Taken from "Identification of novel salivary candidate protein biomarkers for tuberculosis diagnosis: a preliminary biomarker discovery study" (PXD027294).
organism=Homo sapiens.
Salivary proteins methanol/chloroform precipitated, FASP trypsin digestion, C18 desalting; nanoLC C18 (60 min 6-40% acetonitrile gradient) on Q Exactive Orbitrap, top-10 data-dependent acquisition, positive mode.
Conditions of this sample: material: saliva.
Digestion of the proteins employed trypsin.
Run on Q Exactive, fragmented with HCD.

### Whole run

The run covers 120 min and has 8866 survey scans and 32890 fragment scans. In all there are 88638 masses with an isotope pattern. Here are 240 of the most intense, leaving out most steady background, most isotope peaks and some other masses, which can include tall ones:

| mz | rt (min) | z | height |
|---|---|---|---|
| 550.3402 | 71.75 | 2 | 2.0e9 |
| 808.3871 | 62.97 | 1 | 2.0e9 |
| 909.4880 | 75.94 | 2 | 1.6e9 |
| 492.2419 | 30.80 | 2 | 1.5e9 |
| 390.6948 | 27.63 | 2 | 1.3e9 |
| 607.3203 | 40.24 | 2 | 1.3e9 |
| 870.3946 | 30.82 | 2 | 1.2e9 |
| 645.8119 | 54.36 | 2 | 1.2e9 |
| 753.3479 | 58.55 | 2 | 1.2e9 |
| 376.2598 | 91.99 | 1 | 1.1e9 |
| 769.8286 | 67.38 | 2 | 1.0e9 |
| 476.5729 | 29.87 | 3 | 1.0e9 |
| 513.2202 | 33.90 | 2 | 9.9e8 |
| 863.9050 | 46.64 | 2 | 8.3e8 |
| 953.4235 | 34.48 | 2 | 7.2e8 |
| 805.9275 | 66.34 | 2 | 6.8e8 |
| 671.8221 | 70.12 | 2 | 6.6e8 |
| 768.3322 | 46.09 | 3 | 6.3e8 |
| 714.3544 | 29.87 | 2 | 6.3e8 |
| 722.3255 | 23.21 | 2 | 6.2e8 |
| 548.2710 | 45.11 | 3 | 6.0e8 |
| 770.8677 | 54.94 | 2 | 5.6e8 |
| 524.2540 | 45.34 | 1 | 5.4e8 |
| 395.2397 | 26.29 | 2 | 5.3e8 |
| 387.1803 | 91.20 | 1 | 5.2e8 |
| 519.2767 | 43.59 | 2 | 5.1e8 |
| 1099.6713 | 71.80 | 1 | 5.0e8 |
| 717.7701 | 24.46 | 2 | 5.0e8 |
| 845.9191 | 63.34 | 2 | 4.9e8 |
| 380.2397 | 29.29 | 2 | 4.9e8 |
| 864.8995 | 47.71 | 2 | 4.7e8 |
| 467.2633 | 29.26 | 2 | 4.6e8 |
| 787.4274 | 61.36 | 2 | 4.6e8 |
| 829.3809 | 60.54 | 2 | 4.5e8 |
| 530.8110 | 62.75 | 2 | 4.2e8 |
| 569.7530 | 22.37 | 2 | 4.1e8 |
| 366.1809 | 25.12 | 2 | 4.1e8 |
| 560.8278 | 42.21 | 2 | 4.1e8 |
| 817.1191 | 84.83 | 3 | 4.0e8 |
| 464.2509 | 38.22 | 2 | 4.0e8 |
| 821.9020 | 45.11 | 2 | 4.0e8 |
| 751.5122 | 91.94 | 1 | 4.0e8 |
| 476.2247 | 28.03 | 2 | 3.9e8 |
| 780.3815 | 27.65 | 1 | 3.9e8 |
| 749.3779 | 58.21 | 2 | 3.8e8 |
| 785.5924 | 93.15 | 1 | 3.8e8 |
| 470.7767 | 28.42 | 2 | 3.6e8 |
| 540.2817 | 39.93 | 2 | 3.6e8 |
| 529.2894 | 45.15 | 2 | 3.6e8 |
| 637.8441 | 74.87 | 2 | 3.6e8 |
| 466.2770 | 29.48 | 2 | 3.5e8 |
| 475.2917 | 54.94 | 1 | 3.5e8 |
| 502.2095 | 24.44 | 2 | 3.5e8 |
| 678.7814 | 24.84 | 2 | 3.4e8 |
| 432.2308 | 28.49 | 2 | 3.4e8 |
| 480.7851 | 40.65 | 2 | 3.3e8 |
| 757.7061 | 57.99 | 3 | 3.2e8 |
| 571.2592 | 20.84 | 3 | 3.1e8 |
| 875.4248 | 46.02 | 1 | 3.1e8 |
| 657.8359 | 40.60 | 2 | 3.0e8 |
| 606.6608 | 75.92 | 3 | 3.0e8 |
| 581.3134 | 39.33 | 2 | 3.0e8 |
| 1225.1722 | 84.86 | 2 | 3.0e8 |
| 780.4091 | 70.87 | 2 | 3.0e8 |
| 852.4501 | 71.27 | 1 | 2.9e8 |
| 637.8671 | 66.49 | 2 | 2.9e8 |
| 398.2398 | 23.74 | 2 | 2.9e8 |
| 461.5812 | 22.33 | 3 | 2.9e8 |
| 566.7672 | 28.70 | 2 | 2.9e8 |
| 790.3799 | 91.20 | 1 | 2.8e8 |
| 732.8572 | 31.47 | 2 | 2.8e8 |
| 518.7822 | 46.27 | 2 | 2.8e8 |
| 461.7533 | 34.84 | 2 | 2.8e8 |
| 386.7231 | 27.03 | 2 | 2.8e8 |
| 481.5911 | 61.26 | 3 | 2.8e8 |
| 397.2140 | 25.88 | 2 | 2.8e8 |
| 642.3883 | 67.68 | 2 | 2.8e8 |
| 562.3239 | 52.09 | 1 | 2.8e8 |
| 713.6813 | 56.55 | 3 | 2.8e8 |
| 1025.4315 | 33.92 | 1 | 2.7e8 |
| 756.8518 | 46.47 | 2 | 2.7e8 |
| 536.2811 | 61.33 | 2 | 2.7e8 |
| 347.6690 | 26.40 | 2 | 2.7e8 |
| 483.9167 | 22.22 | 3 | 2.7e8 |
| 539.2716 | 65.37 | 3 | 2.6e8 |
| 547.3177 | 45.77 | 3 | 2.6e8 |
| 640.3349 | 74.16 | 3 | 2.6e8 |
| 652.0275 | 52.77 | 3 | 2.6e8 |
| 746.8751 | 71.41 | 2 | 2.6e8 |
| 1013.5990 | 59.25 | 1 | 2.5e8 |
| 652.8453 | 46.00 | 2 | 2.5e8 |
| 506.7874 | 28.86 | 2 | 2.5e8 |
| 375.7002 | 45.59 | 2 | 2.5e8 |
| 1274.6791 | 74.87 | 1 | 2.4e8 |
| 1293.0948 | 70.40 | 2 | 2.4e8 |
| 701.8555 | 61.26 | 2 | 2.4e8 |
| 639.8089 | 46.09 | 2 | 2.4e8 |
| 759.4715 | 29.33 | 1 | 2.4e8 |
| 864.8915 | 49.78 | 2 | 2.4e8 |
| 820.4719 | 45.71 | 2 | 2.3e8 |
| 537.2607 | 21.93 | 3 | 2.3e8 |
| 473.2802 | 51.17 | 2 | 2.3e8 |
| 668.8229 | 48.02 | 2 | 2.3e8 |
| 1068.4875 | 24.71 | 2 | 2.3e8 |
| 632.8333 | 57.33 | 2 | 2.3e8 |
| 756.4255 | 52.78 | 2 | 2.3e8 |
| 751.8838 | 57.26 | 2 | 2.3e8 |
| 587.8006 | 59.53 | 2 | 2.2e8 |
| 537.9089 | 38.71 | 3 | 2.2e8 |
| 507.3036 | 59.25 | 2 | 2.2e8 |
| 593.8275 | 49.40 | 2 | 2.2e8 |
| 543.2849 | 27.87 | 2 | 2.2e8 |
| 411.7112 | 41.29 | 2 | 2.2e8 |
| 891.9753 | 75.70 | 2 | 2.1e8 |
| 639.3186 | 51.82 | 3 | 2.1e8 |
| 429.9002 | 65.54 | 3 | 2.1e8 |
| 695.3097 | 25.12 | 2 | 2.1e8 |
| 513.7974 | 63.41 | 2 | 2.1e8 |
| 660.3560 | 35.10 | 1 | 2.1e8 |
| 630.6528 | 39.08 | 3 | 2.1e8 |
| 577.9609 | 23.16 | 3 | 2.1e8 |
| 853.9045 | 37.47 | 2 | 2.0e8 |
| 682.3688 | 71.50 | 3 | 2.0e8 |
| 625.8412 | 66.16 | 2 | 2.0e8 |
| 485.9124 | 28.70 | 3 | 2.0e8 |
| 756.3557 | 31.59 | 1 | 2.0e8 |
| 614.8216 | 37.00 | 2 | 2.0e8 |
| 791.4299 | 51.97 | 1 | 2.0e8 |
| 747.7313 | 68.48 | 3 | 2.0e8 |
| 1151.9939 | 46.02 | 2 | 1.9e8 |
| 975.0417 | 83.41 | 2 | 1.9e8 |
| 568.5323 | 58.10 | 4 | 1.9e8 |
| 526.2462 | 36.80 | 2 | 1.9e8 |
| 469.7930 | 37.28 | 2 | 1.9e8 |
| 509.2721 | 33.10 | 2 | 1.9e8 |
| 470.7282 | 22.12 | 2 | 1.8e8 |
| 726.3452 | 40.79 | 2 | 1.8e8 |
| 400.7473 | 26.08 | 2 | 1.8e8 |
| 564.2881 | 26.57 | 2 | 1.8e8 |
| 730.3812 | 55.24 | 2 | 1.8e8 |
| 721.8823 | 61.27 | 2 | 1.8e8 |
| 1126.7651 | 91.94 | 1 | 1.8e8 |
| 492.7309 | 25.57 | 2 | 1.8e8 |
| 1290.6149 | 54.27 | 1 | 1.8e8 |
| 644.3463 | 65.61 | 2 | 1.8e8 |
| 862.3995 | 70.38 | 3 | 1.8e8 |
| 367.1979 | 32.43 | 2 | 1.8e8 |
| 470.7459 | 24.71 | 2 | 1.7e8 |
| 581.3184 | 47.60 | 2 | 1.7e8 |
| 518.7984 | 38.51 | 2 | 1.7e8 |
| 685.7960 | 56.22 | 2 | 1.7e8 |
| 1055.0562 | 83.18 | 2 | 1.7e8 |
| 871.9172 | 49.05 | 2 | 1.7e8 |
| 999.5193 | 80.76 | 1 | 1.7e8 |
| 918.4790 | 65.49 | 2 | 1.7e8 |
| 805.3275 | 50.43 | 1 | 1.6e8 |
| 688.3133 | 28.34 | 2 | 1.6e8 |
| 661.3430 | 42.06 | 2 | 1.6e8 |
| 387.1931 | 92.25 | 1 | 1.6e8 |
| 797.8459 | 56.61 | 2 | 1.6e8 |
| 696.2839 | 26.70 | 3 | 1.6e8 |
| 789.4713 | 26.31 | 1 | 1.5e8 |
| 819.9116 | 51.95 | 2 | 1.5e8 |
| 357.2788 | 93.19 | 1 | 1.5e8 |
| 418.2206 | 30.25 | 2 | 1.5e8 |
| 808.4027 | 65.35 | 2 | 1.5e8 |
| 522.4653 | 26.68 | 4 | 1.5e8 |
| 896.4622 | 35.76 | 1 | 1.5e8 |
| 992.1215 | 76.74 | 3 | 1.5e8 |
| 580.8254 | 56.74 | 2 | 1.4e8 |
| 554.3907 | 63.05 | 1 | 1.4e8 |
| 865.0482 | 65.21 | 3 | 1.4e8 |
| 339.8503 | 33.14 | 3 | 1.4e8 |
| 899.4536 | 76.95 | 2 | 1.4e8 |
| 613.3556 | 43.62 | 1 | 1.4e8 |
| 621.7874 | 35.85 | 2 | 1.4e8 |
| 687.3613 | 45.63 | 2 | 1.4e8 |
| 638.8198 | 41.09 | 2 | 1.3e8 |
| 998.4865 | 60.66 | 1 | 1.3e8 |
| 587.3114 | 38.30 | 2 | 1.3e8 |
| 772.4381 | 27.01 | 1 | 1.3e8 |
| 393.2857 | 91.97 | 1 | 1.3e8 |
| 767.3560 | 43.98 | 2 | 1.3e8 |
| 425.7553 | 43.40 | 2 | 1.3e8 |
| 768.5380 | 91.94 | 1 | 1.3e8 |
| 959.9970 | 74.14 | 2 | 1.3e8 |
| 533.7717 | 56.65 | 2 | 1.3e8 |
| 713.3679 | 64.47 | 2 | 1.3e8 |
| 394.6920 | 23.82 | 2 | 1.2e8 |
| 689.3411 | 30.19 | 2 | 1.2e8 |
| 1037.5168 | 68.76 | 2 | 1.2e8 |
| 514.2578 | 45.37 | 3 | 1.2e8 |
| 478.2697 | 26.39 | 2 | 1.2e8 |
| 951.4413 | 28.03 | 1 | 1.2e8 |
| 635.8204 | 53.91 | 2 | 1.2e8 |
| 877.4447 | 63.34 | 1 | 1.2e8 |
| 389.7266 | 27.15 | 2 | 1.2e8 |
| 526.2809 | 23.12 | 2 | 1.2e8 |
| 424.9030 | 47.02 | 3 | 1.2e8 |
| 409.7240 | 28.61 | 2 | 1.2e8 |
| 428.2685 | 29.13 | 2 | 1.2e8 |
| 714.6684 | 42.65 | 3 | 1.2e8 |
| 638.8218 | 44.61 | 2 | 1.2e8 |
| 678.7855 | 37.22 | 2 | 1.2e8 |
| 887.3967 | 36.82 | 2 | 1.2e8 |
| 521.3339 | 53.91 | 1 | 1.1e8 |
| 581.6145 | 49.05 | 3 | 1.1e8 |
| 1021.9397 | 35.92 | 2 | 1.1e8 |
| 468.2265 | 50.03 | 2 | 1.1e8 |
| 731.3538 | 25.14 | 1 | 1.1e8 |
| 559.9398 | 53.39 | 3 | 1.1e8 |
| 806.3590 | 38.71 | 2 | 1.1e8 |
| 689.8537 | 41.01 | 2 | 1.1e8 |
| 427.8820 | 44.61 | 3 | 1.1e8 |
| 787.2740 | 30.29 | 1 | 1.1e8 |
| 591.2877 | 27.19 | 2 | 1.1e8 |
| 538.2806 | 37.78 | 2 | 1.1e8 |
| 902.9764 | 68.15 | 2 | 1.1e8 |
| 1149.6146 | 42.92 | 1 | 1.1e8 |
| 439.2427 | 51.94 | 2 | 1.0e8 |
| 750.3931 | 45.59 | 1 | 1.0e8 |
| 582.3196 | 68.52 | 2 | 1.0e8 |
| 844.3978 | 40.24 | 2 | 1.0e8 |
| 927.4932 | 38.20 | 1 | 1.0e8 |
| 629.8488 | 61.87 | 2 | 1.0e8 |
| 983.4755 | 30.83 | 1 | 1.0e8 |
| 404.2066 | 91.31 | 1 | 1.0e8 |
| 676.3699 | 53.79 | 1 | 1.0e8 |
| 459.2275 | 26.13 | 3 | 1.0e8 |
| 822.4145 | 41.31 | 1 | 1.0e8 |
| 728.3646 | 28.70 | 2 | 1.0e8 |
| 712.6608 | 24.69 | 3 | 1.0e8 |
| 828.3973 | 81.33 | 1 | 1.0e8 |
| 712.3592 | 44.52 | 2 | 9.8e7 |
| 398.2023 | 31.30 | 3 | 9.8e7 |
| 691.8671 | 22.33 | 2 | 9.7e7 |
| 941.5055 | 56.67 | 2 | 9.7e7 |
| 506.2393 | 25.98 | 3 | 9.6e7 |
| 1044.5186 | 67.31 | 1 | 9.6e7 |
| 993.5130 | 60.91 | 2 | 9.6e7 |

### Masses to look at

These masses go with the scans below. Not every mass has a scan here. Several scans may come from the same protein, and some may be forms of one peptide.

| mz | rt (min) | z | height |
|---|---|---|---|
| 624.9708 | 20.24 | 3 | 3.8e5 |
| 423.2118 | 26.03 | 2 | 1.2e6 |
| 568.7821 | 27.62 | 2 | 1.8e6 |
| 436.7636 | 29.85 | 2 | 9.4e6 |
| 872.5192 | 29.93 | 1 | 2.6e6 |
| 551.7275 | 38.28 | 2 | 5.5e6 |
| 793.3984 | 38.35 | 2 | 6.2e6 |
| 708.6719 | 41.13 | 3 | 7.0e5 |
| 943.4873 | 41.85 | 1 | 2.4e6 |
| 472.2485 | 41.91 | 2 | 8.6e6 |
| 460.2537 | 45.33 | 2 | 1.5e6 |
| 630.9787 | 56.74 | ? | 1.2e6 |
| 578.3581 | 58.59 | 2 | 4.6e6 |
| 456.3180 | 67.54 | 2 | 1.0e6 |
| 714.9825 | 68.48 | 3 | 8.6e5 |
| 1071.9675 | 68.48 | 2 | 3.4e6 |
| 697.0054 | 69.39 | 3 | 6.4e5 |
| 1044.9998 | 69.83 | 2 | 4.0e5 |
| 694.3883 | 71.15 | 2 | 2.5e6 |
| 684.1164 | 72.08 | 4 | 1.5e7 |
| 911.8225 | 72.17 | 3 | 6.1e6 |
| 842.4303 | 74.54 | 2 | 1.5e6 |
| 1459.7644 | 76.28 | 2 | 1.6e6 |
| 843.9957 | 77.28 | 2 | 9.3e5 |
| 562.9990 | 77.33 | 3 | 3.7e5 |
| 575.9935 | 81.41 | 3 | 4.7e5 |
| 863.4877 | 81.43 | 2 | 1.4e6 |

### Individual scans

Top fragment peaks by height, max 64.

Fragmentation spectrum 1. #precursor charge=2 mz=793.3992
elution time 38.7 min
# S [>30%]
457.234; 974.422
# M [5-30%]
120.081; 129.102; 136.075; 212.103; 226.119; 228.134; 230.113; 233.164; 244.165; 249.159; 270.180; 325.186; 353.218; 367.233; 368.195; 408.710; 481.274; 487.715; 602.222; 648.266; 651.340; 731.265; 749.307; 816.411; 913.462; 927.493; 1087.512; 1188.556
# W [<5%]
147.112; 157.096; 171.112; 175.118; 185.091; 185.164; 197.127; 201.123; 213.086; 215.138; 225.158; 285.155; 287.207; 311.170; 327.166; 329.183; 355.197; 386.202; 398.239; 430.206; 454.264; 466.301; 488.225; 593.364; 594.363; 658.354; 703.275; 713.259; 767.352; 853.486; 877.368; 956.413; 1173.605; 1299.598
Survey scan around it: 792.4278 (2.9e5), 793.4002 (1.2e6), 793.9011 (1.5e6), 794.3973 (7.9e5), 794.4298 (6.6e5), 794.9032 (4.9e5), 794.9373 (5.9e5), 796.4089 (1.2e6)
Fragment annotation:
129.102  y1-H2O+
147.112  y1+
171.112  b2+
244.165  y2+
270.180  b3+
285.155  internal GVQ
311.170  internal VQT-H2O
327.166  internal PQT
329.183  internal VQT
355.197  y3-H2O+
386.202  internal GVQT
398.239  b4+
481.274  b5-H2O+
487.715  y8++
594.363  b6-H2O+
602.222  internal PQTC(cam)D
648.266  y5+
731.265  internal PQTC(cam)DE
749.307  y6+
877.368  y7+
956.413  y8-H2O+
974.422  y8+
1087.512  y9+
1188.556  y10+
1299.598  y11-NH3+
Assignment: LGVQTLPQTC(cam)DEPK
Posterior probability: 99%

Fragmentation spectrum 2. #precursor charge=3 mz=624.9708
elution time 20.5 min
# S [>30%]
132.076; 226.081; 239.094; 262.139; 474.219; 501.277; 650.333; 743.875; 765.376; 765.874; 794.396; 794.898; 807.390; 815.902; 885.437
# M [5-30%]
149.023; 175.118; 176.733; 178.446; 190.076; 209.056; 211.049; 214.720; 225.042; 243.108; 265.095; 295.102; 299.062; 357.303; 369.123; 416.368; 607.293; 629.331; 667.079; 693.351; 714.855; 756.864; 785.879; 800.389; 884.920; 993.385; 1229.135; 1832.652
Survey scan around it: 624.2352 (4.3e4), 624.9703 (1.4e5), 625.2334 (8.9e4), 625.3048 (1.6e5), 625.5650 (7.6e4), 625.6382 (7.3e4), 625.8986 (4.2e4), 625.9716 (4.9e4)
Fragment annotation:
175.118  y1+
226.081  b2-NH3+
243.108  b2+
501.277  y4+
629.331  y5+
650.333  y10++
714.855  y11++
756.864  y12-NH3++
765.376  y12++
765.874  y12++ M+1
807.390  y13-NH3++
815.902  y13++
Assignment: NQTTEMR(cit)PERQPQTR
Posterior probability: 40%
Close rivals: NQTTEMRPER(cit)QPQTR (confidence 35%); NQTTEMRPERQ(deam)PQTR (confidence 10%)
The site of the modification is ambiguous.

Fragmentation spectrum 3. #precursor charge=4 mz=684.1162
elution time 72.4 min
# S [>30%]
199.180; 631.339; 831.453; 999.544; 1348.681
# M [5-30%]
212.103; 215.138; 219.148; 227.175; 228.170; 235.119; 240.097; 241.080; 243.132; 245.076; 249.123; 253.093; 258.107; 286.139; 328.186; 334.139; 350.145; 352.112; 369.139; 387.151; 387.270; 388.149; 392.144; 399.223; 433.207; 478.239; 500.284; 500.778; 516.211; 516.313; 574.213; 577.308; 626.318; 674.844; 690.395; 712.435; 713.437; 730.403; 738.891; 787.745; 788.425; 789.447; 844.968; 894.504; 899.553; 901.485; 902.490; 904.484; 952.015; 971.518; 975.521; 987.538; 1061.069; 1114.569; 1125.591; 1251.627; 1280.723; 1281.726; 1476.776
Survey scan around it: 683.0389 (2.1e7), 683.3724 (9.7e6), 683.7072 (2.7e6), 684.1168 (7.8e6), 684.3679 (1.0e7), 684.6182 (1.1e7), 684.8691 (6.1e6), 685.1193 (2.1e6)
Fragment annotation:
199.180  a2+
215.138  internal LE-CO
227.175  b2+
228.170  internal VK
235.119  internal PH
240.097  internal EQ-H2O
243.132  internal LE
245.076  internal DE
253.093  internal HD
258.107  internal EQ
286.139  internal ADV
328.186  internal DVI
334.139  internal FAD
350.145  internal PHD
369.139  internal EQE-H2O
387.151  internal EQE
387.270  y3+
399.223  internal ADVI
433.207  internal FADV
478.239  internal KPHD
516.313  y4+
626.318  y11++
631.339  y5+
674.844  y12++
730.403  y6+
738.891  y13++
788.425  y14++
831.453  y7+
844.968  y15++
894.504  y16++
902.490  y8+
987.538  y18++
999.544  y9+
1061.069  y19++
1114.569  y10+
1125.591  y20++
1251.627  y11+
1348.681  y12+
1476.776  y13+
Assignment: LLEQEFADVIVKPHDPATVDEVLR
Posterior probability: 99%

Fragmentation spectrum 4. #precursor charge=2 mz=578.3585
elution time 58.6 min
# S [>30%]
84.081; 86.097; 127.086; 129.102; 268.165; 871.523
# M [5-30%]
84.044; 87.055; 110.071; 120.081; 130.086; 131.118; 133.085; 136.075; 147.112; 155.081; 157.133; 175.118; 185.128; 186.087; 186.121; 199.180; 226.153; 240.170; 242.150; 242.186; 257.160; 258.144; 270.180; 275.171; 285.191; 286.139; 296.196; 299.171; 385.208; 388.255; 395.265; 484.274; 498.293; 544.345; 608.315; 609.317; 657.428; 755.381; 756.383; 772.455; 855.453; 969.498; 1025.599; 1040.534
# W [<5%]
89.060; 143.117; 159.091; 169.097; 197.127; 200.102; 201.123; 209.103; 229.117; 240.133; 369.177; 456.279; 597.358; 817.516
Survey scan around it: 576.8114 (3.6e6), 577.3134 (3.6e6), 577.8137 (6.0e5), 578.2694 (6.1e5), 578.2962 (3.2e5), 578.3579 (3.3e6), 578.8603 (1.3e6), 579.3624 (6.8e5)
Fragment annotation:
84.044  Imm-Q-NH3
84.081  Imm-K-NH3
86.097  Imm-L/I
129.102  y1-H2O+
130.086  y1-NH3+
147.112  y1+
201.123  internal DL-CO
229.117  internal DL
242.150  internal LQ
257.160  y2-H2O+
258.144  y2-NH3+
268.165  b2-NH3+
270.180  internal LGV
275.171  y2+
285.191  b2+
286.139  internal DLG
385.208  internal VDLG
388.255  y3+
544.345  y5+
657.428  y6+
772.455  y7+
871.523  y8+
1025.599  y9-NH3+
Assignment: LK(carb)VDLGVLQK
Posterior probability: 90%

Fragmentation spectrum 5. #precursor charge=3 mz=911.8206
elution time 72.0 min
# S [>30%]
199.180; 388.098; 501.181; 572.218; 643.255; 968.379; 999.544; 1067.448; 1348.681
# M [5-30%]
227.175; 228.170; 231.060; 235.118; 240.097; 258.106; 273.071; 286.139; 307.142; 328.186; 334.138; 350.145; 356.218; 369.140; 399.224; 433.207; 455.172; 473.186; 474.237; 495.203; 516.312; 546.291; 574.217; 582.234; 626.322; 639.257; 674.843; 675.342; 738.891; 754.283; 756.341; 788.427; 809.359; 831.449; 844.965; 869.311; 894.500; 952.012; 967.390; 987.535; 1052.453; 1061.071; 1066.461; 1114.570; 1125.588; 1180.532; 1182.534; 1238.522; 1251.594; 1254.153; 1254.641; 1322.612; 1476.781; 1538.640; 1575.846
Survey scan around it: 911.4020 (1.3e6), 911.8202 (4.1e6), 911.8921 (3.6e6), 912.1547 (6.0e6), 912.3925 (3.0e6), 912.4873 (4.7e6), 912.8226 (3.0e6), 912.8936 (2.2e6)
The same neutral mass as scan 3, at another charge and at about the same time. The peaks in common include that scan's y13+, y13++, y14++, y15++, y16++, y18++, y19++ and y20++.
Fragment annotation:
199.180  a2+
227.175  b2+
286.139  internal ADV
328.186  internal DVI
334.138  internal FAD
350.145  internal PHD
356.218  b3+
399.224  internal ADVI
433.207  internal FADV
516.312  y4+
626.322  y11++
674.843  y12++
675.342  y12++ M+1
738.891  y13++
788.427  y14++
831.449  y7+
844.965  y15++
894.500  y16++
987.535  y18++
999.544  y9+
1061.071  y19++
1114.570  y10+
1125.588  y20++
1254.153  y22++
1348.681  y12+
1476.781  y13+
1575.846  y14+
Assignment: LLEQEFADVIVKPHDPATVDEVLR
Posterior probability: 99%

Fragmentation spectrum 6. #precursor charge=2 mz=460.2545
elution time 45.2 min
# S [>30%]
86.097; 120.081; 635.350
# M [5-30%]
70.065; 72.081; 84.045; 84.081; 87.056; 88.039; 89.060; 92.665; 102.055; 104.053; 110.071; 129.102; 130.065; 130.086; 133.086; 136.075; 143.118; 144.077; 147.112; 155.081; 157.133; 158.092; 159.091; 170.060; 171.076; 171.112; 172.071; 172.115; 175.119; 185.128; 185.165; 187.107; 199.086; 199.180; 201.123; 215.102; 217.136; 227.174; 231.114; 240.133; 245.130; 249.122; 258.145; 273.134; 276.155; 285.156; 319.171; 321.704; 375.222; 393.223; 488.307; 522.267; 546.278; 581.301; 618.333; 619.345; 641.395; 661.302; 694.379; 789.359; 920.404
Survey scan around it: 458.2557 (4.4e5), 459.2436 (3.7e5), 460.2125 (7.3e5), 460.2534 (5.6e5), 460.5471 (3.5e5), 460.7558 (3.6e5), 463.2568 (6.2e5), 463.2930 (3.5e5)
Fragment annotation:
84.045  Imm-E-H2O
86.097  Imm-L/I
87.056  a1+
102.055  Imm-E
120.081  Imm-F
144.077  a2+
158.092  y1-NH3+
172.071  b2+
175.119  y1+
285.156  b3+
393.223  y3+
522.267  y4+
635.350  y5+
Assignment: NGIIEAFR
Posterior probability: 98%

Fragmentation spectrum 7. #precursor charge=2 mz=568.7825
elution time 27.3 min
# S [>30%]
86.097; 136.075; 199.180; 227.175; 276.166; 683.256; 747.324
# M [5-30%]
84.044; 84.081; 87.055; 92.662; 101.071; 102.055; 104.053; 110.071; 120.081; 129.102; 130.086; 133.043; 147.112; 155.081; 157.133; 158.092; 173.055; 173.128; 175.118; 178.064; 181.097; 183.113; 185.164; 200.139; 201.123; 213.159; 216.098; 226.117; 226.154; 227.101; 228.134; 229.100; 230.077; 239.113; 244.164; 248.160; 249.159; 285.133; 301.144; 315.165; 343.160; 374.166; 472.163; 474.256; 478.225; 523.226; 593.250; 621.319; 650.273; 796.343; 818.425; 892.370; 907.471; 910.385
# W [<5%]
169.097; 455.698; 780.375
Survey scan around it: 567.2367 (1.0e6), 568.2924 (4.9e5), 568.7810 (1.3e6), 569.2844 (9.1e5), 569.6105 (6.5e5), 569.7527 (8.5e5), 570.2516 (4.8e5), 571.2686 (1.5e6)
Fragment annotation:
86.097  Imm-L/I
136.075  Imm-Y
155.081  internal PG
158.092  y1-NH3+
173.055  internal GD
175.118  y1+
199.180  a2+
227.175  b2+
276.166  y2+
374.166  y7++
455.698  y8++
472.163  internal PGDSD
478.225  y4+
593.250  y5+
650.273  y6+
747.324  y7+
892.370  y8-H2O+
910.385  y8+
Assignment: IIYPGDSDTR
Posterior probability: 99%

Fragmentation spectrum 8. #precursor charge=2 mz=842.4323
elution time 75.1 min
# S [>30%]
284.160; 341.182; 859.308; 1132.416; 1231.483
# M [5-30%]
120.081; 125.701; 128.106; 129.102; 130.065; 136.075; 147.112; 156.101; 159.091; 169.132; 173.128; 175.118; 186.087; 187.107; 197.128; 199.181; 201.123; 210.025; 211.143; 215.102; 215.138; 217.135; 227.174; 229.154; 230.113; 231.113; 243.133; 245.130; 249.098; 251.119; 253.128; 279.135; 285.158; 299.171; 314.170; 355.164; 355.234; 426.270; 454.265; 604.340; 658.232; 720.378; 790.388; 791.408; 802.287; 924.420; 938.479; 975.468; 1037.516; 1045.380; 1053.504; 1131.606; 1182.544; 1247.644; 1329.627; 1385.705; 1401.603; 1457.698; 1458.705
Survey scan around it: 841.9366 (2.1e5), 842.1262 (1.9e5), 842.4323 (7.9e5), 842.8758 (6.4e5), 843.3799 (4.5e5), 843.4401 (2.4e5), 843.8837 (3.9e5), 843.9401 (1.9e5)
Fragment annotation:
120.081  Imm-F
175.118  y1+
199.181  a2+
227.174  b2+
355.234  b3+
720.378  y6+
791.408  y7+
938.479  y8+
1053.504  y9+
1182.544  y10+
1329.627  y11+
1457.698  y12+
1458.705  y12+ M+1
Assignment: LIQFEDFANVNAFR
Posterior probability: 99%

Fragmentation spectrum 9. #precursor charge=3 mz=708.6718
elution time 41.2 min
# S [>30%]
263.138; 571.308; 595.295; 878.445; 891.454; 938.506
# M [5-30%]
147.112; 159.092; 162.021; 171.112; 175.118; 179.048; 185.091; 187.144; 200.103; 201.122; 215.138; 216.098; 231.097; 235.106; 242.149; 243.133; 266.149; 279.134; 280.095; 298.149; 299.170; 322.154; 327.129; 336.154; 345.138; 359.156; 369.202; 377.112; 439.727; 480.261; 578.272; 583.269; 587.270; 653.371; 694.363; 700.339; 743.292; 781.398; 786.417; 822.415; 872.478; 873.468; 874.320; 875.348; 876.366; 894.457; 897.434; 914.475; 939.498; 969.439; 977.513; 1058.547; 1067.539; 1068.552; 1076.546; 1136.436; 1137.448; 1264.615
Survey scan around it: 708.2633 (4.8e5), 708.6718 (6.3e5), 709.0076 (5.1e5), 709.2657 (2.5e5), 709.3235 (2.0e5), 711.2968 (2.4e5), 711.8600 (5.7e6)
Fragment annotation:
175.118  y1+
215.138  a2+
243.133  b2+
298.149  y5++
327.129  internal ESQ-H2O
345.138  internal ESQ
369.202  y3+
439.727  y8++
480.261  y9-H2O++
578.272  y5-NH3+
587.270  b5+
595.295  y5+
694.363  y6+
700.339  b6+
781.398  y7+
878.445  y8+
977.513  y9+
1264.615  y12+
Assignment: LESQELC(cam)GTEVPSVPEHGR
Posterior probability: 99%

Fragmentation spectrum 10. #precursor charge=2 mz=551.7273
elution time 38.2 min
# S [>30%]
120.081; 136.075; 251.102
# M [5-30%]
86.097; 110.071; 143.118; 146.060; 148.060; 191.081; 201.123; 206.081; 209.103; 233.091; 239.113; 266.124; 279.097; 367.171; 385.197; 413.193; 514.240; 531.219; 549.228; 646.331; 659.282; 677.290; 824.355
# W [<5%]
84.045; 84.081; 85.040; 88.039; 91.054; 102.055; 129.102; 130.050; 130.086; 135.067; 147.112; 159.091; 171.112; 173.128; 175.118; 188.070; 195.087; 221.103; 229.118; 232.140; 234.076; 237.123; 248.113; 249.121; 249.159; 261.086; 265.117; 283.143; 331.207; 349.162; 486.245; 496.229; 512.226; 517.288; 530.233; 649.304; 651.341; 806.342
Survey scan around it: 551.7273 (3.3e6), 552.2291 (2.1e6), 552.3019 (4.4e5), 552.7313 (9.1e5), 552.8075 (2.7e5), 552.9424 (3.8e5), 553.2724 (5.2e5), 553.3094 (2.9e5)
Fragment annotation:
84.045  Imm-E-H2O
88.039  a1+
102.055  Imm-E
110.071  Imm-H
120.081  Imm-F
130.050  y1-H2O+
136.075  Imm-Y
148.060  y1+
209.103  internal AH
221.103  internal HT-H2O
237.123  internal TY-CO
239.113  internal HT
251.102  a2+
261.086  b2-H2O+
265.117  internal TY
266.124  internal GAH
279.097  b2+
367.171  internal GAHT
413.193  internal FGAH
531.219  y4-H2O+
549.228  y4+
659.282  y6-H2O+
677.290  y6+
806.342  y7-H2O+
824.355  y7+
Assignment: DYFGAHTYE
Posterior probability: 95%

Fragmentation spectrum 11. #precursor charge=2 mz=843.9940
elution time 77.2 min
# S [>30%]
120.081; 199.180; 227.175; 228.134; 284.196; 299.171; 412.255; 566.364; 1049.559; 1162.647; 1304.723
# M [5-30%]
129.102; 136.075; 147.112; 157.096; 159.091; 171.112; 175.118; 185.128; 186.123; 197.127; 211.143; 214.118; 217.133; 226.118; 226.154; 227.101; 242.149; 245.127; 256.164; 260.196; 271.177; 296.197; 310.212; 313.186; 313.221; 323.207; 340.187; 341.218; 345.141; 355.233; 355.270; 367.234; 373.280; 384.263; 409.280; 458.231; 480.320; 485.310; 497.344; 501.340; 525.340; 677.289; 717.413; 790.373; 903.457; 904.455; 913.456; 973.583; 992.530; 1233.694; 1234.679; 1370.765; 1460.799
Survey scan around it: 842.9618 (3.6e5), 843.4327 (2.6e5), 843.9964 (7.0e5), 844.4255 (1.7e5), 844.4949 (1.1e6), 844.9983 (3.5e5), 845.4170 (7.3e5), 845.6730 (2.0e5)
Fragment annotation:
120.081  Imm-F
129.102  y1-H2O+
147.112  y1+
157.096  internal GV
171.112  internal IG
185.128  internal AI
199.180  a2+
227.175  b2+
228.134  internal GVA
242.149  internal QI
256.164  internal AAI
260.196  y2+
284.196  b3+
299.171  internal GVAA
313.186  internal AAIG
341.218  internal IGVA
345.141  internal SEQ
355.233  internal QIL
355.270  y3-H2O+
373.280  y3+
497.344  a6+
501.340  y4+
525.340  b6+
717.413  y6+
992.530  y9+
1049.559  y10+
1162.647  y11+
1233.694  y12+
1304.723  y13+
1460.799  y15+
Assignment: LIGVAAIGGAFSEQILK
Posterior probability: 99%

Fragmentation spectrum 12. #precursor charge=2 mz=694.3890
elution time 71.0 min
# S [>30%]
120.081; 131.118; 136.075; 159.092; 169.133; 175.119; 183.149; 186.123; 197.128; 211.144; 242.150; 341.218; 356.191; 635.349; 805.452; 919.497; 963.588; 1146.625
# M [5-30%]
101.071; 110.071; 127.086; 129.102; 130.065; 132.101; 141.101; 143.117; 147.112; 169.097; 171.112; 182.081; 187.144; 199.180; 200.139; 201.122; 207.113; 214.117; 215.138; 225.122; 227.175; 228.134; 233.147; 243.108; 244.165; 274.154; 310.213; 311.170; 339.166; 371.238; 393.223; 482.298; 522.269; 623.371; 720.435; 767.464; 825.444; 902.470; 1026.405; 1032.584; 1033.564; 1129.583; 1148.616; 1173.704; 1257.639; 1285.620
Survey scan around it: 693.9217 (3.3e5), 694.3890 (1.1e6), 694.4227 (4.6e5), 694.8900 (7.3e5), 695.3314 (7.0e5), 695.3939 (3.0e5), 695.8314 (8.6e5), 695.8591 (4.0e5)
Against scan 6, this peptide measures about 468.27 Da heavier. Shared peaks include that scan's y1+, y3+, y4+ and y5+.
Fragment annotation:
101.071  Imm-Q
120.081  Imm-F
175.119  y1+
225.122  b2-NH3+
242.150  b2+
339.166  b3-NH3+
356.191  b3+
393.223  y3+
522.269  y4+
635.349  y5+
805.452  y7+
902.470  y8-NH3+
919.497  y8+
1032.584  y9+
1146.625  y10+
Assignment: LQNINGIIEAFR
Posterior probability: 99%

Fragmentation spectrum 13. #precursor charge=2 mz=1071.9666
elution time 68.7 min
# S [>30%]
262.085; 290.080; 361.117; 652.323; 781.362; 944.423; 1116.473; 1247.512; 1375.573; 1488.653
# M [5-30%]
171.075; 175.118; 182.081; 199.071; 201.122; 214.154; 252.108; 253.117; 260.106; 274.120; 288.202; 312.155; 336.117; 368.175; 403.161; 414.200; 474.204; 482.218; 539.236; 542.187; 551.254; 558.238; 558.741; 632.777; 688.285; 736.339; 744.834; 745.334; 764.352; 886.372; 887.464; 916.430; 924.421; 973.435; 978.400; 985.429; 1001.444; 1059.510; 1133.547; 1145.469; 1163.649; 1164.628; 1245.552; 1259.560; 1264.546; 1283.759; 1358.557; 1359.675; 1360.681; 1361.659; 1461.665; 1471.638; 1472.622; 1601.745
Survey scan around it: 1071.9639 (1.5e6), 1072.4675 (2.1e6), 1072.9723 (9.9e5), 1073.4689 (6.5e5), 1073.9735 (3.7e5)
Fragment annotation:
182.081  y1+
252.108  internal HN
253.117  y2+
260.106  internal MQ
262.085  internal C(cam)E-CO
274.120  internal IC(cam)
290.080  internal C(cam)E
336.117  internal YGD
361.117  internal C(cam)EA
368.175  b3+
403.161  internal IC(cam)E
482.218  b4+
539.236  b5+
542.187  y4+
558.741  b10++
652.323  b6+
688.285  b12++
744.834  b13++
745.334  b13++ M+1
781.362  b7+
916.430  a8+
944.423  b8+
1001.444  b9+
1116.473  b10+
1247.512  b11+
1358.557  b12-NH3+
1375.573  b12+
1471.638  b13-NH3+
1488.653  b13+
1601.745  b14+
Assignment: MVHNGIEYGDMQLIC(cam)EAY
Posterior probability: 99%

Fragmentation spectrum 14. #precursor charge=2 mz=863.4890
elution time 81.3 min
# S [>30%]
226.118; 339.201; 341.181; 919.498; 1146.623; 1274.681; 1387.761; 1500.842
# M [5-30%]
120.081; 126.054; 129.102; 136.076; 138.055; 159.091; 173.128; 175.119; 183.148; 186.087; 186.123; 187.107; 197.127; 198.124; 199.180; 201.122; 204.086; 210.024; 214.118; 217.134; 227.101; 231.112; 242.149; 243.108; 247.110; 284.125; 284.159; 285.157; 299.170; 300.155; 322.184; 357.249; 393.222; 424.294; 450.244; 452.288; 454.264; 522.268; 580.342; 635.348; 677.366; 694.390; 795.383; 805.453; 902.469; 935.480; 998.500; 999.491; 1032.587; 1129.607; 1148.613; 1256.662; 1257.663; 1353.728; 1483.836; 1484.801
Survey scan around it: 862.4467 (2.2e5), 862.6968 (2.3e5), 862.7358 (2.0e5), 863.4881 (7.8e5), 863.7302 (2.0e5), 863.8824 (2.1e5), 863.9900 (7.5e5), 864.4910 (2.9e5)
Relative to scan 12, the neutral mass is about 338.20 Da heavier. Recurring here: that scan's y1+, y3+, y4+, y5+, y7+, y8+, y9+ and y10+. Moved by the same mass: that scan's b2+ to 580.342 (b5+ here), b3+ to 694.390 (b6+ here).
Fragment annotation:
120.081  Imm-F
175.119  y1+
198.124  a2+
226.118  b2+
242.149  internal QL
243.108  internal QN
285.157  internal ING
322.184  y2+
339.201  b3+
393.222  y3+
424.294  a4+
452.288  b4+
522.268  y4+
580.342  b5+
635.348  y5+
677.366  b6-NH3+
694.390  b6+
805.453  y7+
902.469  y8-NH3+
919.498  y8+
1032.587  y9+
1129.607  y10-NH3+
1146.623  y10+
1256.662  y11-H2O+
1257.663  y11-NH3+
1274.681  y11+
1387.761  y12+
1483.836  y13-NH3+
1500.842  y13+
Assignment: PQLLQNINGIIEAFR
Posterior probability: 99%

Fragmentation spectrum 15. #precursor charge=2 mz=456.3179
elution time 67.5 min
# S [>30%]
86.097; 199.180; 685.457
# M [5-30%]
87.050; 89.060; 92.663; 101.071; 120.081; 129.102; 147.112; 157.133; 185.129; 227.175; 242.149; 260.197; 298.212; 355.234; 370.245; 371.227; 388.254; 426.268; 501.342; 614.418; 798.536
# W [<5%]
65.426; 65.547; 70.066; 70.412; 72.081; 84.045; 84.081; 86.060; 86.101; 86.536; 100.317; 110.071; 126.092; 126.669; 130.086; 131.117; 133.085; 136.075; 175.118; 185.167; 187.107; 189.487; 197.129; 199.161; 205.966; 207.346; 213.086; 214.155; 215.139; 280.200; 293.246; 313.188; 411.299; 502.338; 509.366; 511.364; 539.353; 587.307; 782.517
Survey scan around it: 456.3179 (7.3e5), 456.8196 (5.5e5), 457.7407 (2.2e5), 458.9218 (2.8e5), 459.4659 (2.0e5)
Fragment annotation:
84.045  Imm-Q-NH3
84.081  Imm-K-NH3
86.097  Imm-L/I
101.071  Imm-Q
129.102  y1-H2O+
130.086  y1-NH3+
147.112  y1+
157.133  internal LA-CO
185.129  internal LA
199.180  a2+
214.155  internal LQ-CO
227.175  b2+
242.149  internal LQ
260.197  y2+
280.200  b3-H2O+
298.212  b3+
355.234  internal LLQ
370.245  y3-H2O+
371.227  y3-NH3+
388.254  y3+
411.299  b4+
426.268  internal ALLQ
501.342  y4+
614.418  y5+
685.457  y6+
798.536  y7+
Assignment: LLALLQLK
Posterior probability: 99%

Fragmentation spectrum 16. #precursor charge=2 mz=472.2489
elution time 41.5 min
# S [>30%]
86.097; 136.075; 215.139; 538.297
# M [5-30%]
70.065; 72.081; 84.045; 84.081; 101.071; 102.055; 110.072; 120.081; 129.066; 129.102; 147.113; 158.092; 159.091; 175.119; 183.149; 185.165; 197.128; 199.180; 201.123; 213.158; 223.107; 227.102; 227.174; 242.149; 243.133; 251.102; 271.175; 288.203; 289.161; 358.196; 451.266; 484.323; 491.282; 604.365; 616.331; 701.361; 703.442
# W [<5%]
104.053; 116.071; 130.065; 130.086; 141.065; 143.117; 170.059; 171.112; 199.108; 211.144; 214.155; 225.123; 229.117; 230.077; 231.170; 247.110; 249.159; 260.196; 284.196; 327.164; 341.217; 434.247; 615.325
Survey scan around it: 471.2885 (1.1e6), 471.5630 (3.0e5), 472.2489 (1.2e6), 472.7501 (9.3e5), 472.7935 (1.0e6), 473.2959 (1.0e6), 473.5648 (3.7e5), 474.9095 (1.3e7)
Fragment annotation:
84.045  Imm-E-H2O
86.097  Imm-L/I
102.055  a1+
136.075  Imm-Y
158.092  y1-NH3+
175.119  y1+
215.139  a2+
223.107  internal YS-CO
225.123  b2-H2O+
243.133  b2+
251.102  internal YS
271.175  y2-NH3+
288.203  y2+
451.266  y3+
538.297  y4+
701.361  y5+
Assignment: ELYSYLR
Posterior probability: 99%

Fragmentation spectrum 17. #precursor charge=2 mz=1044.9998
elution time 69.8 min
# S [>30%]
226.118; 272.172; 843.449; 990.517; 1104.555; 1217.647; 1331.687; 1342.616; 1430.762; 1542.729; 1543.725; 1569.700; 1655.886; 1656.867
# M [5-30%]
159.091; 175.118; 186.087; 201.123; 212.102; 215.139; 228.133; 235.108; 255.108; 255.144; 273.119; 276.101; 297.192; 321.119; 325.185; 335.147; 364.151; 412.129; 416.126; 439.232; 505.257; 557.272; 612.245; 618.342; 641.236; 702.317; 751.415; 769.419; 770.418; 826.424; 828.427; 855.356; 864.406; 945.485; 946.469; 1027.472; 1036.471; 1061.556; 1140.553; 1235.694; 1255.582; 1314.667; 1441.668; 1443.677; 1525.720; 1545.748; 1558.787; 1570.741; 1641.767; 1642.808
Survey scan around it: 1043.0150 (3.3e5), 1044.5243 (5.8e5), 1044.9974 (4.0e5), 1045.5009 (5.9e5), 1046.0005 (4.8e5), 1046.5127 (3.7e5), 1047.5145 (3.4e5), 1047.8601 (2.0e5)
Fragment annotation:
175.118  y1+
325.185  internal PQV
335.147  y2+
416.126  b4-H2O+
439.232  internal PQVN
505.257  y4+
618.342  y5+
641.236  b6-H2O+
826.424  y7-NH3+
828.427  y14++
843.449  y7+
990.517  y8+
1036.471  p-NH3++
1104.555  y9+
1217.647  y10+
1314.667  y11-NH3+
1331.687  y11+
1430.762  y12+
1558.787  y13+
1641.767  b15+
1655.886  y14+
Assignment: EGSC(cam)PQVNINFPQLGLC(cam)R
Posterior probability: 99%

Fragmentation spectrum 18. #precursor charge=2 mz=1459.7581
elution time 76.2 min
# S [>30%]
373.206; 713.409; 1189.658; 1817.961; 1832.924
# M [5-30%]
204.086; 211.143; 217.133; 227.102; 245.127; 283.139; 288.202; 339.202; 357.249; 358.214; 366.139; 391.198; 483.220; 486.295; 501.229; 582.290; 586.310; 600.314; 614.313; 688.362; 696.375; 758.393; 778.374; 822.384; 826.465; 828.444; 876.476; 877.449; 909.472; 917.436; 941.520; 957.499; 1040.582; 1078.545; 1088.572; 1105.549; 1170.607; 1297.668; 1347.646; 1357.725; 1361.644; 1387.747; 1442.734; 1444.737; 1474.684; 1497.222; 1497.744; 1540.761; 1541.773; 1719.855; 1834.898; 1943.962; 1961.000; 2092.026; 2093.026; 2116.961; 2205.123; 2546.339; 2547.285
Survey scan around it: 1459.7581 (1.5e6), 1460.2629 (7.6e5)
Fragment annotation:
358.214  internal LLM
373.206  y3+
391.198  internal YNL
483.220  b5-H2O+
486.295  y4+
501.229  b5+
582.290  b6-H2O+
696.375  y6-NH3+
713.409  y6+
826.465  b8+
876.476  y7+
957.499  b9+
1297.668  b12+
1497.744  b14+
1832.924  y17+
1943.962  y18-NH3+
1961.000  y18+
2092.026  y19+
2093.026  y19+ M+1
2205.123  b21+
Assignment: AVDQSVLLMKPDAELSASSVYNLLPEK picked at isotope +1
Posterior probability: 90%

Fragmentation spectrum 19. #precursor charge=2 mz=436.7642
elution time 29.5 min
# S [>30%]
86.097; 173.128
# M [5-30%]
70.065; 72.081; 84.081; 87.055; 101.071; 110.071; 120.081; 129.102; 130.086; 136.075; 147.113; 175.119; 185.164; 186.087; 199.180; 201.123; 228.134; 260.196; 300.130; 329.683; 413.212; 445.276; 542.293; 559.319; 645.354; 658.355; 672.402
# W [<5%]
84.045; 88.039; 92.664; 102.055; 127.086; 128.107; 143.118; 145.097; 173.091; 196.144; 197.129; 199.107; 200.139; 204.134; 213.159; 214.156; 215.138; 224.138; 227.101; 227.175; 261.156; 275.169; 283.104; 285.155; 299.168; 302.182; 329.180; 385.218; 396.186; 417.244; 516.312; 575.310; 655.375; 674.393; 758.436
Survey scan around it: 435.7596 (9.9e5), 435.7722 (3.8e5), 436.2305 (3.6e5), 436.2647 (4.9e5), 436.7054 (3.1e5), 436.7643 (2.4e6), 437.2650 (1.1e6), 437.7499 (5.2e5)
Fragment annotation:
84.045  Imm-Q-NH3
84.081  Imm-K-NH3
86.097  Imm-L/I
87.055  Imm-N
101.071  Imm-Q
129.102  y1-H2O+
130.086  y1-NH3+
147.113  y1+
173.128  a2+
186.087  internal GQ
199.180  internal LI-CO
200.139  internal IN-CO
201.123  b2+
227.175  internal LI
228.134  internal IN
260.196  y2+
285.155  internal ING
299.168  internal GQI
300.130  internal NGQ
413.212  internal INGQ
445.276  y4+
542.293  y5-NH3+
559.319  y5+
655.375  y6-NH3+
672.402  y6+
Assignment: SLINGQIK
Posterior probability: 85%

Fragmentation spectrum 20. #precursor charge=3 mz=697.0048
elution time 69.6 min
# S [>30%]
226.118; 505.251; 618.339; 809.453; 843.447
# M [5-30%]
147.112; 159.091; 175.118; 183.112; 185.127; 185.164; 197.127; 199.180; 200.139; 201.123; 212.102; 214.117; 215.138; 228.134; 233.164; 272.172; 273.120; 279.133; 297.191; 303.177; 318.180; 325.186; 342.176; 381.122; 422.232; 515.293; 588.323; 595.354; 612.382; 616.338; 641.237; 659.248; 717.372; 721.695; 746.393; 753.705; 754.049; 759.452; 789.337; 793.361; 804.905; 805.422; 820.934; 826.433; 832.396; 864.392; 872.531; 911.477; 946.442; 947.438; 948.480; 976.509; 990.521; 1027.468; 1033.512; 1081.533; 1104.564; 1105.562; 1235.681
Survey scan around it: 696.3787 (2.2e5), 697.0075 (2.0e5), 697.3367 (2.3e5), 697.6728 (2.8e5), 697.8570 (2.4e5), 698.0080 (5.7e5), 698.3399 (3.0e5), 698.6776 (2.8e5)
The same neutral mass as scan 17, at another charge and at about the same time. The peaks in common include that scan's y1+, y4+, y5+, y7+, y8+ and y9+.
Fragment annotation:
175.118  y1+
325.186  internal PQV
342.176  internal QVN
422.232  y7++
505.251  y4+
618.339  y5+
641.237  b6-H2O+
659.248  b6+
746.393  y6+
826.433  y7-NH3+
843.447  y7+
990.521  y8+
1104.564  y9+
1105.562  y9+ M+1
Assignment: EGSC(cam)PQVNINFPQLGLC(cam)R
Posterior probability: 90%

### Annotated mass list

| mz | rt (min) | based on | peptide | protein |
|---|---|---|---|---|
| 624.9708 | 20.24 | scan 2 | NQTTEMR(cit)PERQPQTR (site uncertain) | CRNN |
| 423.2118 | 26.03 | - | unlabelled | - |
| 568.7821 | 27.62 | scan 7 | IIYPGDSDTR | IGHV5-51 |
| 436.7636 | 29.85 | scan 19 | SLINGQIK | TCN1 |
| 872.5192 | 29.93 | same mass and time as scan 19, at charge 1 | SLINGQIK | TCN1 |
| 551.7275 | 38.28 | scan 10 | DYFGAHTYE | PGD |
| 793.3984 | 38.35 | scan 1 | LGVQTLPQTC(cam)DEPK | A2M |
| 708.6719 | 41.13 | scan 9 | LESQELC(cam)GTEVPSVPEHGR | A2M |
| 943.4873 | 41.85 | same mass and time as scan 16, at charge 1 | ELYSYLR | CRNN |
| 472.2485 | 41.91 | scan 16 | ELYSYLR | CRNN |
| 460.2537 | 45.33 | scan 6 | NGIIEAFR | CRNN |
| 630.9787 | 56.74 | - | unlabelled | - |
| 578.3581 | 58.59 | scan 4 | LK(carb)VDLGVLQK | BPIFA2 |
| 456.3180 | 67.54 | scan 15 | LLALLQLK | C3 |
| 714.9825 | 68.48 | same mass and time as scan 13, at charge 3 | MVHNGIEYGDMQLIC(cam)EAY | PGD |
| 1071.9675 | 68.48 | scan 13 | MVHNGIEYGDMQLIC(cam)EAY | PGD |
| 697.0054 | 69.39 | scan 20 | EGSC(cam)PQVNINFPQLGLC(cam)R | WFDC2 |
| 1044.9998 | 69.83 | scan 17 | EGSC(cam)PQVNINFPQLGLC(cam)R | WFDC2 |
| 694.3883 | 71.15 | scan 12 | LQNINGIIEAFR | CRNN |
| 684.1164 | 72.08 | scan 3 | LLEQEFADVIVKPHDPATVDEVLR | CRNN |
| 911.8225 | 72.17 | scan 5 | LLEQEFADVIVKPHDPATVDEVLR | CRNN |
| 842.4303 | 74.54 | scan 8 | LIQFEDFANVNAFR | ME1 |
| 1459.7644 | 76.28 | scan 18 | AVDQSVLLMKPDAELSASSVYNLLPEK picked at isotope +1 | A2M |
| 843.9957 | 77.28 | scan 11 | LIGVAAIGGAFSEQILK | ME1 |
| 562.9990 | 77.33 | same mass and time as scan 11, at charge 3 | LIGVAAIGGAFSEQILK | ME1 |
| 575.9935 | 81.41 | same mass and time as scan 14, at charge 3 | PQLLQNINGIIEAFR | CRNN |
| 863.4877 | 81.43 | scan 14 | PQLLQNINGIIEAFR | CRNN |

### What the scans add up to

- Scans 1, 9 and 18: 3 peptides of Alpha-2-macroglobulin (A2M, P01023). These scans cover residues 599-625, 877-895 and 1343-1356 of its 1474 residues.
- Scans 2, 3, 5, 6, 12, 14 and 16: 6 peptides of Cornulin (CRNN, Q9UBG3). These scans cover residues 2-16, 36-59, 201-215 and 485-491 of its 495 residues.
- Scans 8 and 11: 2 peptides of NADP-dependent malic enzyme (ME1, P48163). These scans cover residues 241-254 and 376-392 of its 572 residues.
- Scans 10 and 13: 2 peptides of 6-phosphogluconate dehydrogenase, decarboxylating (PGD, P52209). These scans cover residues 185-202 and 448-456 of its 483 residues.